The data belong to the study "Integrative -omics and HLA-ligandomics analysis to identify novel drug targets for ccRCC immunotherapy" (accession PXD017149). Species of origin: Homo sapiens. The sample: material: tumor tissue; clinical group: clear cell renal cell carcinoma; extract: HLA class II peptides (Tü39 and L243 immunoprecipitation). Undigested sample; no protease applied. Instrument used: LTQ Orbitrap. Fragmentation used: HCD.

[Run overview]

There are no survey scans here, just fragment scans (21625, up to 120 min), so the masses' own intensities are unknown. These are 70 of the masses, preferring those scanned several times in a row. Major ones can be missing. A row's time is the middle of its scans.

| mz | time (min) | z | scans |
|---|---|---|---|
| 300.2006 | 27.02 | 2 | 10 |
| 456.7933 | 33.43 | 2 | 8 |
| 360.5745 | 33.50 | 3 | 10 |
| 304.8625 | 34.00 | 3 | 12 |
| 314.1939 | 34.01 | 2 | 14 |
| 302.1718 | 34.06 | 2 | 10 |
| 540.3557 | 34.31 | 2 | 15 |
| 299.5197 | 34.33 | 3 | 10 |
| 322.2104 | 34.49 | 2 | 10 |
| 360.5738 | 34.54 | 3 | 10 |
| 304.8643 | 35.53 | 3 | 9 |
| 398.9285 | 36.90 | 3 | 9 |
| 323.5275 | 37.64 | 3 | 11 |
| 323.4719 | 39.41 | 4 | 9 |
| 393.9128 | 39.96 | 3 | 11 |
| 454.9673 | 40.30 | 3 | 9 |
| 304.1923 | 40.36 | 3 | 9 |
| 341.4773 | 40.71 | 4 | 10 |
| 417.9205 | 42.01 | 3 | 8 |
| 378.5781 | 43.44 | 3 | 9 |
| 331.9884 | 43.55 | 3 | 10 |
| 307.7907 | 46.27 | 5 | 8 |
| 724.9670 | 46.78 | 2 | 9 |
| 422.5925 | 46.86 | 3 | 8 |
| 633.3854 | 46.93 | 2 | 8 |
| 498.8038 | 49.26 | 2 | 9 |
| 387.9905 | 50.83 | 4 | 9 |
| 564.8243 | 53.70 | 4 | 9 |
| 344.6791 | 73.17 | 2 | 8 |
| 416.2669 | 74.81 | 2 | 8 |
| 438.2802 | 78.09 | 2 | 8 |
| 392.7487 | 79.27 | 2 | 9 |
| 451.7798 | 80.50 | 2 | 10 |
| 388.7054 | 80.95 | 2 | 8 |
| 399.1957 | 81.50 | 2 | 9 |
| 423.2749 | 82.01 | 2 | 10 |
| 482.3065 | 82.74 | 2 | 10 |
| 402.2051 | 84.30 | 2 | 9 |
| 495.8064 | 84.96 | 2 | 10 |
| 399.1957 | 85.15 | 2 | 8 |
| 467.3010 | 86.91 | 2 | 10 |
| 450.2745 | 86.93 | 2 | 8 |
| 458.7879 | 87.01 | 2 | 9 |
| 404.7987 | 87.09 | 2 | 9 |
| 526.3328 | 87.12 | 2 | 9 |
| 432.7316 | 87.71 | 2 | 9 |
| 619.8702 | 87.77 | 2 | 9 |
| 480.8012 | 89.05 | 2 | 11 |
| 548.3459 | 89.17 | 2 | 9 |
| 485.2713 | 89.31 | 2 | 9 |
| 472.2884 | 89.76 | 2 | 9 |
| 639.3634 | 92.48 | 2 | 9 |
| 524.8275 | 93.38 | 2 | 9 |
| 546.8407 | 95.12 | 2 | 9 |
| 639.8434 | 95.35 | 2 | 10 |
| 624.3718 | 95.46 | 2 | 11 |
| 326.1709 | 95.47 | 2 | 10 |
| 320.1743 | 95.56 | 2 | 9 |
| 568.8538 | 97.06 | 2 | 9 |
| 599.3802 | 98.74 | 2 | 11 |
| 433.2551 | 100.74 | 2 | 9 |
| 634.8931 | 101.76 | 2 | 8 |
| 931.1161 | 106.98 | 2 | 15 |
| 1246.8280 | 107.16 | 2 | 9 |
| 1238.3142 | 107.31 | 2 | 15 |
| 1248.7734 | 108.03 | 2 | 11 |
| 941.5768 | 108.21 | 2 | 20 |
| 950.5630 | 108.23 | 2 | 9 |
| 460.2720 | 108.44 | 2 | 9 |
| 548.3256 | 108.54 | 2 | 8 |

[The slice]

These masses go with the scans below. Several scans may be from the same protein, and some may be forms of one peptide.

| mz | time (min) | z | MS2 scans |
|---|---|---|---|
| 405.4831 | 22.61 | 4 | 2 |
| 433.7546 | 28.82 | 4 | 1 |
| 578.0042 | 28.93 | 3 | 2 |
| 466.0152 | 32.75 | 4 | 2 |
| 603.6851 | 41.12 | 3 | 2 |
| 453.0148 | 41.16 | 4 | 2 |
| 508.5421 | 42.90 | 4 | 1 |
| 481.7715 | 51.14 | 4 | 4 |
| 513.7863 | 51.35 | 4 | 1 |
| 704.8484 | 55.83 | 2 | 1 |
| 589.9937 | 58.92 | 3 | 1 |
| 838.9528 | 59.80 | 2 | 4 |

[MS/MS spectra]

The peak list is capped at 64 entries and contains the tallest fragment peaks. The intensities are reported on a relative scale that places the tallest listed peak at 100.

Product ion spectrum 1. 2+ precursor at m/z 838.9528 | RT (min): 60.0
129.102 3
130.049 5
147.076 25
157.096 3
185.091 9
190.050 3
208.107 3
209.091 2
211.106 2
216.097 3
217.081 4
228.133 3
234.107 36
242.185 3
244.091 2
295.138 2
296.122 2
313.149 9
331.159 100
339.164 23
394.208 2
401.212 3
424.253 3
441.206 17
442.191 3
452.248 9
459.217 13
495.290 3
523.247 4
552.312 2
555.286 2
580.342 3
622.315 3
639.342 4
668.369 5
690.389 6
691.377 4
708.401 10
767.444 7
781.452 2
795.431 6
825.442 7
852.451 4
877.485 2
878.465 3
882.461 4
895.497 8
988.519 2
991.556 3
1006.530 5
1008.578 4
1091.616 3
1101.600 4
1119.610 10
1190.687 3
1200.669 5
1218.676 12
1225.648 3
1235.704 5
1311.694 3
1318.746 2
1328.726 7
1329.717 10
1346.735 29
Proposed sequence: [-17.0265]-QVQLQQSGPGLVKPSQ
Assignment confidence: high
Alternatives: n/a
From: Immunoglobulin heavy variable 6-1 (IGHV6-1, A0A0B4J1U7)
Explained peaks: 331.159 -> y3; 234.107 -> y2; 1346.735 -> b13; 147.076 -> y1; 339.164 -> b3; 1329.717 -> b13-NH3; 452.248 -> b4; 313.149 -> y3-H2O; 185.091 -> internal-PS; 1328.726 -> b13-H2O; 130.049 -> y1-NH3; 217.081 -> y2-NH3; 424.253 -> a4; 228.133 -> internal-VQ; 216.097 -> y2-H2O; 157.096 -> internal-PS-CO; 1225.648 -> y12; 1318.746 -> a13; 211.106 -> b2

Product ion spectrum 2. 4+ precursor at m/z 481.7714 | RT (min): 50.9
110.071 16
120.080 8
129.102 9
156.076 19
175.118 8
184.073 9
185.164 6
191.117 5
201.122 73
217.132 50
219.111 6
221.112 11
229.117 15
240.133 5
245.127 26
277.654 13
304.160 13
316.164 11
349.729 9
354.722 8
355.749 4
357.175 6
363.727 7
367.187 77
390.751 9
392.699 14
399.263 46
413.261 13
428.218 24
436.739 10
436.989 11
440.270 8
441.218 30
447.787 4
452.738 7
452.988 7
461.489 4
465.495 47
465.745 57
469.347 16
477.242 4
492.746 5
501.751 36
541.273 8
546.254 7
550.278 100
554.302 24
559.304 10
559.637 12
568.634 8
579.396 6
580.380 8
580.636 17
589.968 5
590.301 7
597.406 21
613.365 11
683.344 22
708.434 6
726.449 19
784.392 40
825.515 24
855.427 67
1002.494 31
Proposed sequence: DLQKKLVPFATELHER
Assignment confidence: very high
Alternatives: n/a
From: Apolipoprotein A-IV (APOA4, P06727)
Explained peaks: 550.278 -> y9^2; 367.187 -> y9^3; 201.122 -> a2; 855.427 -> y7; 217.132 -> internal-PF-CO; 784.392 -> y6; 501.751 -> y8^2; 1002.494 -> y8; 441.218 -> y3; 245.127 -> internal-PF; 428.218 -> y7^2; 554.302 -> y4; 825.515 -> b7; 683.344 -> y5; 726.449 -> b6; 110.071 -> H immonium; 469.347 -> internal-KKLV; 229.117 -> b2; 392.699 -> y6^2; 304.160 -> y2; 277.654 -> y4^2; 413.261 -> b7^2; 613.365 -> b5; 316.164 -> internal-PFA; 221.112 -> y3^2; 541.273 -> y9-H2O^2; 175.118 -> y1; 120.080 -> F immonium; 354.722 -> b6-H2O^2; 546.254 -> internal-PFATE; 363.727 -> b6^2; 708.434 -> b6-H2O; 219.111 -> internal-FA; 357.175 -> b3; 492.746 -> y8-H2O^2; 191.117 -> internal-FA-CO

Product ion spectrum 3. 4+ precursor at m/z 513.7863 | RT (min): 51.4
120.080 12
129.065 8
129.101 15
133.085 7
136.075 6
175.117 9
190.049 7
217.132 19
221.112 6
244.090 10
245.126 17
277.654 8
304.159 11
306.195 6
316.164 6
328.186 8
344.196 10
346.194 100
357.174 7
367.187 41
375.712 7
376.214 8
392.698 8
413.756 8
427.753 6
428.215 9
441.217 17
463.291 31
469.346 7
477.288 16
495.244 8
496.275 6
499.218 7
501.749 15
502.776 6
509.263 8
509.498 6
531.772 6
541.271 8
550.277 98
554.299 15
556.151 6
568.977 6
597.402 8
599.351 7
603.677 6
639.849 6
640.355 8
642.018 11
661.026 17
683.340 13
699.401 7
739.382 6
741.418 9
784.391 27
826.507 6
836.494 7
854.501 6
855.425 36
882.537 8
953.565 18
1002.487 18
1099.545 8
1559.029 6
Against scan 2, the neutral mass is about 128.06 Da heavier. The peaks in common include scan 2's y6, y6^2, y7, y7^2, y8, y8^2, y9^2 and y9^3. Shifted by that mass, divided by the ion's charge: that scan's b2 to 357.174 (b4 here), b5 to 741.418 (b7 here), b6 to 854.501 (b8 here), b6^2 to 427.753 (b8^2 here), b7 to 953.565 (b9 here).
Proposed sequence: AGDLQKKLVPFATELHER
Assignment confidence: very high
Alternatives: n/a
From: Apolipoprotein A-IV (APOA4, P06727)
Explained peaks: 550.277 -> y9^2; 367.187 -> y9^3; 855.425 -> y7; 784.391 -> y6; 217.132 -> internal-PF-CO; 953.565 -> b9; 1002.487 -> y8; 441.217 -> y3; 661.026 -> y17^3; 245.126 -> internal-PF; 477.288 -> b9^2; 501.749 -> y8^2; 554.299 -> y4; 683.340 -> y5; 120.080 -> F immonium; 304.159 -> y2; 642.018 -> y16^3; 344.196 -> internal-VPF; 244.090 -> b3; 428.215 -> y7^2; 741.418 -> b7; 175.117 -> y1; 129.065 -> b2; 277.654 -> y4^2; 1099.545 -> y9; 541.271 -> y9-H2O^2; 392.698 -> y6^2; 357.174 -> b4; 599.351 -> b11^2; 836.494 -> b8-H2O; 469.346 -> internal-KKLV; 854.501 -> b8; 221.112 -> y3^2; 826.507 -> a8; 427.753 -> b8^2; 603.677 -> y15^3; 316.164 -> internal-PFA

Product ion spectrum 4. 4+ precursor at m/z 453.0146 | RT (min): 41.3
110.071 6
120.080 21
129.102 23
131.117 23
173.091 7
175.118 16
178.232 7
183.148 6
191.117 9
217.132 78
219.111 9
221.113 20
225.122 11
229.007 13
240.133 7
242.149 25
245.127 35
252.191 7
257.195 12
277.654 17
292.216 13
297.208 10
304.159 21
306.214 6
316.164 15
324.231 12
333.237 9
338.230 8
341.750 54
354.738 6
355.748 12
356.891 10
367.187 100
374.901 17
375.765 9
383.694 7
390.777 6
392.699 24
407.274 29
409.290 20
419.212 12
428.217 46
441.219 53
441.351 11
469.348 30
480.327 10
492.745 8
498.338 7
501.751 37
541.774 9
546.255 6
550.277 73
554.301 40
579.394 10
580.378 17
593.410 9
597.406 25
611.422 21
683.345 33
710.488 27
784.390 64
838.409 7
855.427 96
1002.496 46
Compared with scan 2, the neutral mass is about 115.03 Da lighter. Recurring here: that scan's y6, y6^2, y7, y7^2, y8, y8^2, y9^2 and y9^3. Shifted by that mass, divided by the ion's charge: scan 2's b3 to 242.149 (b2 here), b5 to 498.338 (b4 here), b6 to 611.422 (b5 here), b6^2 to 306.214 (b5^2 here), b7 to 710.488 (b6 here).
Proposed sequence: LQKKLVPFATELHER
Assignment confidence: very high
Alternatives: n/a
From: Apolipoprotein A-IV (APOA4, P06727)
Explained peaks: 367.187 -> y9^3; 855.427 -> y7; 217.132 -> internal-PF-CO; 550.277 -> y9^2; 784.390 -> y6; 441.219 -> y3; 428.217 -> y7^2; 1002.496 -> y8; 554.301 -> y4; 501.751 -> y8^2; 245.127 -> internal-PF; 683.345 -> y5; 469.348 -> internal-KKLV; 710.488 -> b6; 242.149 -> b2; 392.699 -> y6^2; 611.422 -> b5; 120.080 -> F immonium; 304.159 -> y2; 221.113 -> y3^2; 277.654 -> y4^2; 175.118 -> y1; 316.164 -> internal-PFA; 419.212 -> y7-H2O^2; 257.195 -> internal-KK; 355.748 -> b6^2; 225.122 -> b2-NH3; 297.208 -> b5-H2O^2; 480.327 -> b4-H2O; 219.111 -> internal-FA; 191.117 -> internal-FA-CO; 593.410 -> b5-H2O; 492.745 -> y8-H2O^2; 498.338 -> b4; 383.694 -> y6-H2O^2; 173.091 -> internal-AT; 306.214 -> b5^2; 110.071 -> H immonium; 546.255 -> internal-PFATE

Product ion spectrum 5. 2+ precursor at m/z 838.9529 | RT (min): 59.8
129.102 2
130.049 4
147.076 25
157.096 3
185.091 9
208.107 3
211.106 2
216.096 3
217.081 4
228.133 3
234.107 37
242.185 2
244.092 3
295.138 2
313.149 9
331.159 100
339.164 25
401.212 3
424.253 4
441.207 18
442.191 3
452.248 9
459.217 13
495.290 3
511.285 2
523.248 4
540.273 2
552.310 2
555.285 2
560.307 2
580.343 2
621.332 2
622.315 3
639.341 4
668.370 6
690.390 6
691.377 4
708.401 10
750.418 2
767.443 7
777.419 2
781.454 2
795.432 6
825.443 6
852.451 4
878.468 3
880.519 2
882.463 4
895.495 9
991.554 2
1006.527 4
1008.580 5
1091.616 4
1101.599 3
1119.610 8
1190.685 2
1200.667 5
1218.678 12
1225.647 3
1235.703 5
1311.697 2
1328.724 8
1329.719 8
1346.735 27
Same precursor as scan 1 and at about the same time. Recurring here: scan 1's b2, b3, b4, b13, y1, y2, y3 and y12.
Proposed sequence: [-17.0265]-QVQLQQSGPGLVKPSQ
Assignment confidence: high
Alternatives: n/a
From: Immunoglobulin heavy variable 6-1 (IGHV6-1, A0A0B4J1U7)
Explained peaks: 331.159 -> y3; 234.107 -> y2; 1346.735 -> b13; 339.164 -> b3; 147.076 -> y1; 313.149 -> y3-H2O; 452.248 -> b4; 185.091 -> internal-PS; 1329.719 -> b13-NH3; 1328.724 -> b13-H2O; 130.049 -> y1-NH3; 217.081 -> y2-NH3; 424.253 -> a4; 1225.647 -> y12; 216.096 -> y2-H2O; 228.133 -> internal-VQ; 157.096 -> internal-PS-CO; 211.106 -> b2

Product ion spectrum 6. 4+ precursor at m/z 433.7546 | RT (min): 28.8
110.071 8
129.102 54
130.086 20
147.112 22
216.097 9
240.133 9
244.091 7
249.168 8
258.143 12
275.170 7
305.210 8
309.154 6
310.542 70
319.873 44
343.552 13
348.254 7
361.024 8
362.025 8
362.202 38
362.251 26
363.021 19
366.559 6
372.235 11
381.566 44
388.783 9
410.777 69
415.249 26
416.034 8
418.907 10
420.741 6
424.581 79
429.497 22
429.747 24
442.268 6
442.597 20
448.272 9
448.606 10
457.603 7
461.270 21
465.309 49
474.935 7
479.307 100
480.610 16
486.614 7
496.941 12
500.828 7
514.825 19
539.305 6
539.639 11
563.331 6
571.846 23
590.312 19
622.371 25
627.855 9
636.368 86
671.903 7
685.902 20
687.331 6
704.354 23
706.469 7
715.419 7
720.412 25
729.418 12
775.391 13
Proposed sequence: LRARLLPHANEVSQK
Assignment confidence: very high
Alternatives: n/a
From: Apolipoprotein A-IV (APOA4, P06727)
Explained peaks: 479.307 -> b8^2; 636.368 -> b11^2; 424.581 -> b11^3; 410.777 -> b7^2; 129.102 -> y1-H2O; 381.566 -> b10^3; 319.873 -> b8^3; 362.202 -> y3; 362.251 -> b6^2; 720.412 -> b13-H2O^2; 429.747 -> precursor-NH3^4 isotope; 704.354 -> y6; 571.846 -> b10^2; 147.112 -> y1; 429.497 -> precursor-NH3^4; 461.270 -> y4; 130.086 -> y1-NH3; 685.902 -> b12^2; 514.825 -> b9^2; 590.312 -> y5; 775.391 -> y7; 343.552 -> b9^3; 729.418 -> b13^2; 258.143 -> y2-NH3; 627.855 -> b11-NH3^2; 216.097 -> internal-SQ; 110.071 -> H immonium; 249.168 -> b4^2; 486.614 -> b13^3; 457.603 -> b12^3; 706.469 -> b6-NH3; 244.091 -> internal-NE; 275.170 -> y2; 687.331 -> y6-NH3; 563.331 -> b10-NH3^2

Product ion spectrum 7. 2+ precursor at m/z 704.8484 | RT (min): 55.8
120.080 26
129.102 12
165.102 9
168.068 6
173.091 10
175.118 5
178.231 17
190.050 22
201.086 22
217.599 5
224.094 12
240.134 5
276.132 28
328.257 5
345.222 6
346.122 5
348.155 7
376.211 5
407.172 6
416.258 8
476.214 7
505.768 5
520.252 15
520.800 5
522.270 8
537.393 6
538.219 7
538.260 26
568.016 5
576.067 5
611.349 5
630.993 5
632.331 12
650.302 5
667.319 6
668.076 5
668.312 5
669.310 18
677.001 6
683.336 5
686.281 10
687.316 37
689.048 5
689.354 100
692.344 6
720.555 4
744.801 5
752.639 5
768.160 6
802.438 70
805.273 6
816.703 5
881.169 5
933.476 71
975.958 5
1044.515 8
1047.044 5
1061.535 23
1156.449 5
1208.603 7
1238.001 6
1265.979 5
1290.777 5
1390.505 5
Proposed sequence: AEFQMLGSEAAVR
Assignment confidence: very high
Alternatives: n/a
From: Disintegrin and metalloproteinase domain-containing protein 8 (ADAM8, P78325)
Explained peaks: 689.354 -> y7; 933.476 -> y9; 802.438 -> y8; 276.132 -> internal-FQ; 120.080 -> F immonium; 1061.535 -> y10; 201.086 -> b2; 520.252 -> internal-FQML; 632.331 -> y6; 173.091 -> a2; 1044.515 -> y10-NH3; 522.270 -> y10-H2O^2; 416.258 -> y4; 348.155 -> b3; 1208.603 -> y11; 476.214 -> b4; 407.172 -> internal-FQM; 345.222 -> y3; 175.118 -> y1

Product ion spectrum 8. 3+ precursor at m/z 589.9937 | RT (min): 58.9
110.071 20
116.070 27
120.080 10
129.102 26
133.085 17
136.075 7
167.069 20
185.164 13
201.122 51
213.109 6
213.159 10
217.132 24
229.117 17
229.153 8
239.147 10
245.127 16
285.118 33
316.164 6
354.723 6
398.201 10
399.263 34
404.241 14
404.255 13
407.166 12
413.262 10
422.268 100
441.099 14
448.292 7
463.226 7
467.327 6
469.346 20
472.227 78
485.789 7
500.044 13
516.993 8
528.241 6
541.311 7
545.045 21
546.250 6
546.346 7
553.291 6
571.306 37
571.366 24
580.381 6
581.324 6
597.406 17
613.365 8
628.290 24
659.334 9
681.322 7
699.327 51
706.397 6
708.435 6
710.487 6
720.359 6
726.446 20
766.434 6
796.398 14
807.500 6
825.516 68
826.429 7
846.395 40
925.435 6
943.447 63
Relative to scan 2, the neutral mass is about 156.10 Da lighter. Recurring here: scan 2's b2, b5, b6, b7 and b7^2. Moved by the same mass: scan 2's y3 to 285.118 (y2 here), y4 to 398.201 (y3 here), y6 to 628.290 (y5 here), y7 to 699.327 (y6 here), y8 to 846.395 (y7 here).
Proposed sequence: DLQKKLVPFATELHE
Assignment confidence: very high
Alternatives: n/a
From: Apolipoprotein A-IV (APOA4, P06727)
Explained peaks: 472.227 -> y8^2; 825.516 -> b7; 943.447 -> y8; 699.327 -> y6; 201.122 -> a2; 846.395 -> y7; 285.118 -> y2; 217.132 -> internal-PF-CO; 628.290 -> y5; 110.071 -> H immonium; 726.446 -> b6; 469.346 -> internal-KKLV; 229.117 -> b2; 245.127 -> internal-PF; 185.164 -> internal-LV-CO; 404.255 -> b7-H2O^2; 398.201 -> y3; 413.262 -> b7^2; 213.159 -> internal-LV; 120.080 -> F immonium; 659.334 -> internal-PFATEL; 613.365 -> b5; 681.322 -> y6-H2O; 463.226 -> y8-H2O^2; 807.500 -> b7-H2O; 316.164 -> internal-PFA; 706.397 -> y12^2; 546.250 -> internal-PFATE; 925.435 -> y8-H2O; 354.723 -> b6-H2O^2; 708.435 -> b6-H2O

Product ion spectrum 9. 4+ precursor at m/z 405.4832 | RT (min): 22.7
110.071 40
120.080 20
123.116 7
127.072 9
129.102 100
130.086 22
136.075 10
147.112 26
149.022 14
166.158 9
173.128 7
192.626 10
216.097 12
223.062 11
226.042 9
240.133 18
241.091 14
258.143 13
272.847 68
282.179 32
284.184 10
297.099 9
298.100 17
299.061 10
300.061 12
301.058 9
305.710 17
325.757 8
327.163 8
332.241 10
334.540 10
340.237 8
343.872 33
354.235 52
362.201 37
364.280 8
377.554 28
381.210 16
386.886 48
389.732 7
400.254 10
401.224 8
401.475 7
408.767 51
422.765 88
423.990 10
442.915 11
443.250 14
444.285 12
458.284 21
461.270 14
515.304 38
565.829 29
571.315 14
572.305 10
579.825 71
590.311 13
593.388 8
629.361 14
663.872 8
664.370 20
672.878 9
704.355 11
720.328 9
Compared with scan 6, this peptide measures about 113.09 Da lighter. Recurring here: scan 6's y1, y3, y4, y5 and y6. Shifted by that mass, divided by the ion's charge: that scan's b4^2 to 192.626 (b3^2 here), b6^2 to 305.710 (b5^2 here), b7^2 to 354.235 (b6^2 here), b8^2 to 422.765 (b7^2 here), b8^3 to 282.179 (b7^3 here).
Proposed sequence: RARLLPHANEVSQK
Assignment confidence: very high
Alternatives: n/a
From: Apolipoprotein A-IV (APOA4, P06727)
Explained peaks: 129.102 -> y1-H2O; 422.765 -> b7^2; 579.825 -> b10^2; 354.235 -> b6^2; 386.886 -> b10^3; 110.071 -> H immonium; 515.304 -> b9^2; 362.201 -> y3; 343.872 -> b9^3; 282.179 -> b7^3; 147.112 -> y1; 130.086 -> y1-NH3; 458.284 -> b8^2; 305.710 -> b5^2; 571.315 -> b10-NH3^2; 461.270 -> y4; 629.361 -> b11^2; 590.311 -> y5; 258.143 -> y2-NH3; 216.097 -> internal-SQ; 704.355 -> y6; 192.626 -> b3^2; 572.305 -> y5-H2O; 672.878 -> b12^2; 593.388 -> b5-NH3; 663.872 -> b12-H2O^2; 401.224 -> precursor-NH3^4; 401.475 -> precursor-NH3^4 isotope

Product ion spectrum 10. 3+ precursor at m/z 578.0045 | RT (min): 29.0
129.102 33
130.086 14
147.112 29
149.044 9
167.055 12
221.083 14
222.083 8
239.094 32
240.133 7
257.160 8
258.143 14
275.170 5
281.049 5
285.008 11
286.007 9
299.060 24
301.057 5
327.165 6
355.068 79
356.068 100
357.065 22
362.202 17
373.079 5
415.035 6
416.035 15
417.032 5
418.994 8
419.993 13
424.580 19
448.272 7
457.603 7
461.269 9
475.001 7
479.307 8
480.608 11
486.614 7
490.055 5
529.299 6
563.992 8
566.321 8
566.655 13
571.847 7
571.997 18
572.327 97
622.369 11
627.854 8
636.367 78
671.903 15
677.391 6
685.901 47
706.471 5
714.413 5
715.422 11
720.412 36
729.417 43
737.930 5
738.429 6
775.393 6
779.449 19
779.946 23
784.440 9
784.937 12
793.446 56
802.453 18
Same neutral mass as scan 6, at another charge and at about the same time. Recurring here: that scan's b11^2, b12^2, b13^2, y1, y2, y3, y4 and y7.
Proposed sequence: LRARLLPHANEVSQK
Assignment confidence: high
Alternatives: n/a
From: Apolipoprotein A-IV (APOA4, P06727)
Explained peaks: 572.327 -> precursor-NH3^3; 636.367 -> b11^2; 793.446 -> b14^2; 685.901 -> b12^2; 729.417 -> b13^2; 720.412 -> b13-H2O^2; 129.102 -> y1-H2O; 147.112 -> y1; 571.997 -> precursor-H2O^3; 362.202 -> y3; 130.086 -> y1-NH3; 258.143 -> y2-NH3; 784.937 -> b14-NH3^2; 784.440 -> b14-H2O^2; 461.269 -> y4; 627.854 -> b11-NH3^2; 257.160 -> y2-H2O; 479.307 -> b8^2; 571.847 -> b10^2; 677.391 -> b12-NH3^2; 775.393 -> y7; 275.170 -> y2; 706.471 -> b6-NH3

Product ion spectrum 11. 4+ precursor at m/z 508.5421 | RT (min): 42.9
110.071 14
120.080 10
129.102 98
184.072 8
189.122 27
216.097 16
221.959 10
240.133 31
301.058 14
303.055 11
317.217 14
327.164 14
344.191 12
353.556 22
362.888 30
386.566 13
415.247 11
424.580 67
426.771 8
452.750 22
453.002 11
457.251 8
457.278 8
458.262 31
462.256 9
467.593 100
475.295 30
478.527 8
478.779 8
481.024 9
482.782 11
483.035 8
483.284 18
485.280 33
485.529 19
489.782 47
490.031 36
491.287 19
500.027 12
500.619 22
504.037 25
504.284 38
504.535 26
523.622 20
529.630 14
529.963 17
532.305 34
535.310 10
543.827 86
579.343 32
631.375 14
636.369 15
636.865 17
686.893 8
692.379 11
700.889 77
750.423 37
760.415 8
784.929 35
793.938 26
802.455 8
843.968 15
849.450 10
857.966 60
Proposed sequence: ELRARLLPHANEVSQKIG
Assignment confidence: very high
Alternatives: n/a
From: Apolipoprotein A-IV (APOA4, P06727)
Explained peaks: 467.593 -> b12^3; 543.827 -> b9^2; 700.889 -> b12^2; 424.580 -> b11^3; 857.966 -> b15^2; 504.284 -> precursor-NH3^4; 750.423 -> b13^2; 784.929 -> b14-H2O^2; 532.305 -> y5; 579.343 -> b10^2; 362.888 -> b9^3; 475.295 -> b8^2; 189.122 -> y2; 504.535 -> precursor-NH3^4 isotope; 793.938 -> b14^2; 504.037 -> precursor-H2O^4; 500.619 -> b13^3; 529.963 -> b14^3 isotope; 636.865 -> b11^2 isotope; 216.097 -> internal-SQ; 636.369 -> b11^2; 631.375 -> y6; 110.071 -> H immonium; 529.630 -> b14^3; 317.217 -> y3; 386.566 -> b10^3; 344.191 -> internal-SQK; 692.379 -> b12-NH3^2; 535.310 -> b9-NH3^2; 849.450 -> b15-NH3^2; 426.771 -> b7^2; 457.278 -> internal-SQKI; 760.415 -> y7

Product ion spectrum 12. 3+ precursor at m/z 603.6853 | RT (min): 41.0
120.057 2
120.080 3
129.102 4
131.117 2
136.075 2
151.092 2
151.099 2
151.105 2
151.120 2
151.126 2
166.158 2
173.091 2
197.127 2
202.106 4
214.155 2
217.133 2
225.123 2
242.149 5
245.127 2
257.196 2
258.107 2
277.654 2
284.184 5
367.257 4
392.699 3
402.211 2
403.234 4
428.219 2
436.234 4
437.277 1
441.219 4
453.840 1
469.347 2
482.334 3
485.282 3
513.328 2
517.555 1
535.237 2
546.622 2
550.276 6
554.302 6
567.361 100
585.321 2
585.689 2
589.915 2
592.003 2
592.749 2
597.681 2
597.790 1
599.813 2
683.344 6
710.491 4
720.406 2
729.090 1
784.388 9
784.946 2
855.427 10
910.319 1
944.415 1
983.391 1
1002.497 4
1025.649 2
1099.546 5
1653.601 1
The same neutral mass as scan 4, in a different charge state and at about the same time. Recurring here: that scan's y4^2, y5, y6, y6^2, y7, y7^2, y8 and y9^2.
Proposed sequence: LQKKLVPFATELHER
Assignment confidence: very high
Alternatives: n/a
From: Apolipoprotein A-IV (APOA4, P06727)
Explained peaks: 855.427 -> y7; 784.388 -> y6; 554.302 -> y4; 550.276 -> y9^2; 683.344 -> y5; 1099.546 -> y9; 242.149 -> b2; 441.219 -> y3; 1002.497 -> y8; 710.491 -> b6; 120.080 -> F immonium; 392.699 -> y6^2; 599.813 -> y10^2; 597.681 -> precursor-H2O^3; 1025.649 -> b9; 428.219 -> y7^2; 720.406 -> y12^2; 469.347 -> internal-KKLV; 225.123 -> b2-NH3; 513.328 -> b9^2; 277.654 -> y4^2; 214.155 -> a2

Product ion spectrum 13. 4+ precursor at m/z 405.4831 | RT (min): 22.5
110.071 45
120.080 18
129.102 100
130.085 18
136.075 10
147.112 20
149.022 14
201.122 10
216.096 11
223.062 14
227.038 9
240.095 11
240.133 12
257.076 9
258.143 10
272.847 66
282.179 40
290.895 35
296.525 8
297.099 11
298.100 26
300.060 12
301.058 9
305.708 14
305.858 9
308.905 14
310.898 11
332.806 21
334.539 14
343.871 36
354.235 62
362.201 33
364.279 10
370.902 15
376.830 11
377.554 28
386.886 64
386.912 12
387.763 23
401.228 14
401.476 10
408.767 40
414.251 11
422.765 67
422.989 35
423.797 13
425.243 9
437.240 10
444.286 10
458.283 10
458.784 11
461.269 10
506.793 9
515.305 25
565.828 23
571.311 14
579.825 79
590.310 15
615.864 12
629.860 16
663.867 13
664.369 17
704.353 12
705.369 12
The same precursor as scan 9 and at about the same time. The peaks in common include that scan's b9^3, b10^2, b10^3, y1, y3, y4, y5 and y6.
Proposed sequence: RARLLPHANEVSQK
Assignment confidence: very high
Alternatives: n/a
From: Apolipoprotein A-IV (APOA4, P06727)
Explained peaks: 129.102 -> y1-H2O; 579.825 -> b10^2; 422.765 -> b7^2; 386.886 -> b10^3; 354.235 -> b6^2; 110.071 -> H immonium; 282.179 -> b7^3; 343.871 -> b9^3; 362.201 -> y3; 515.305 -> b9^2; 147.112 -> y1; 130.085 -> y1-NH3; 664.369 -> b12-H2O^2 isotope; 590.310 -> y5; 305.708 -> b5^2; 401.228 -> precursor-NH3^4; 571.311 -> b10-NH3^2; 663.867 -> b12-H2O^2; 704.353 -> y6; 414.251 -> b7-NH3^2; 458.784 -> b8^2 isotope; 216.096 -> internal-SQ; 461.269 -> y4; 258.143 -> y2-NH3; 458.283 -> b8^2; 401.476 -> precursor-NH3^4 isotope; 305.858 -> b8^3; 506.793 -> b9-NH3^2

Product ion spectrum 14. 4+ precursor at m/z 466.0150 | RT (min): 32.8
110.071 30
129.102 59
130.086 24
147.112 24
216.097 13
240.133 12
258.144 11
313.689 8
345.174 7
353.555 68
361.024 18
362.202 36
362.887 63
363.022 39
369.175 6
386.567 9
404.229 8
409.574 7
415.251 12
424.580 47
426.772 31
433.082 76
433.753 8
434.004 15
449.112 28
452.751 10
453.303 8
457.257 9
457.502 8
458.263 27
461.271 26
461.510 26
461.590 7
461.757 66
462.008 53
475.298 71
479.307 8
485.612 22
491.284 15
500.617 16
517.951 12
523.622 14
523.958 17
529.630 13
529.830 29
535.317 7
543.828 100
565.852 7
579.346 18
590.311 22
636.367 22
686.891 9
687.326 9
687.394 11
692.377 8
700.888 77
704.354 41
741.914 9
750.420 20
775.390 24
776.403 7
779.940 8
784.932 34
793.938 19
Against scan 10, the neutral mass is about 129.04 Da heavier. Shared peaks include that scan's y1, y3, y4 and y7. Moved by the same mass, divided by the ion's charge: scan 10's b8^2 to 543.828 (b9^2 here), b10^2 to 636.367 (b11^2 here), b11^2 to 700.888 (b12^2 here), b12^2 to 750.420 (b13^2 here), b13^2 to 793.938 (b14^2 here).
Proposed sequence: ELRARLLPHANEVSQK
Assignment confidence: very high
Alternatives: n/a
From: Apolipoprotein A-IV (APOA4, P06727)
Explained peaks: 543.828 -> b9^2; 700.888 -> b12^2; 475.298 -> b8^2; 461.757 -> precursor-NH3^4; 362.887 -> b9^3; 129.102 -> y1-H2O; 462.008 -> precursor-NH3^4 isotope; 424.580 -> b11^3; 704.354 -> y6; 362.202 -> y3; 784.932 -> b14-H2O^2; 426.772 -> b7^2; 110.071 -> H immonium; 461.271 -> y4; 461.510 -> precursor-H2O^4; 775.390 -> y7; 147.112 -> y1; 130.086 -> y1-NH3; 636.367 -> b11^2; 590.311 -> y5; 750.420 -> b13^2; 793.938 -> b14^2; 579.346 -> b10^2; 500.617 -> b13^3; 434.004 -> y15^4 isotope; 216.097 -> internal-SQ; 529.630 -> b14^3; 258.144 -> y2-NH3; 687.326 -> y6-NH3; 741.914 -> b13-NH3^2; 386.567 -> b10^3; 692.377 -> b12-NH3^2; 313.689 -> b5^2; 433.753 -> y15^4; 776.403 -> y7 isotope; 345.174 -> y3-NH3; 535.317 -> b9-NH3^2

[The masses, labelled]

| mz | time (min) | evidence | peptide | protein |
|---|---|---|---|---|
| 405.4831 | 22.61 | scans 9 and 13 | RARLLPHANEVSQK | APOA4 |
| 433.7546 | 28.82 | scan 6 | LRARLLPHANEVSQK | APOA4 |
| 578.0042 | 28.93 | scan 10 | LRARLLPHANEVSQK | APOA4 |
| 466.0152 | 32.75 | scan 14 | ELRARLLPHANEVSQK | APOA4 |
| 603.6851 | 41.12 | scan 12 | LQKKLVPFATELHER | APOA4 |
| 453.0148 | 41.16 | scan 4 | LQKKLVPFATELHER | APOA4 |
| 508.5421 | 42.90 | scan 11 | ELRARLLPHANEVSQKIG | APOA4 |
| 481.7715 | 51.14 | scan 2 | DLQKKLVPFATELHER | APOA4 |
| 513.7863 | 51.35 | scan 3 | AGDLQKKLVPFATELHER | APOA4 |
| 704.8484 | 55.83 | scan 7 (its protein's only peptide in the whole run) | AEFQMLGSEAAVR | ADAM8 (rests on one peptide) |
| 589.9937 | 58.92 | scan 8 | DLQKKLVPFATELHE | APOA4 |
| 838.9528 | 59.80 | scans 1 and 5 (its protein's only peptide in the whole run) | [-17.0265]-QVQLQQSGPGLVKPSQ | IGHV6-1 (rests on one peptide) |

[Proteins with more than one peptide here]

- Scans 2, 3, 4, 6, 8, 9, 10, 11, 12, 13 and 14: 8 peptides of Apolipoprotein A-IV (APOA4, P06727). These scans cover residues 73-90 and 108-125 of its 396 residues.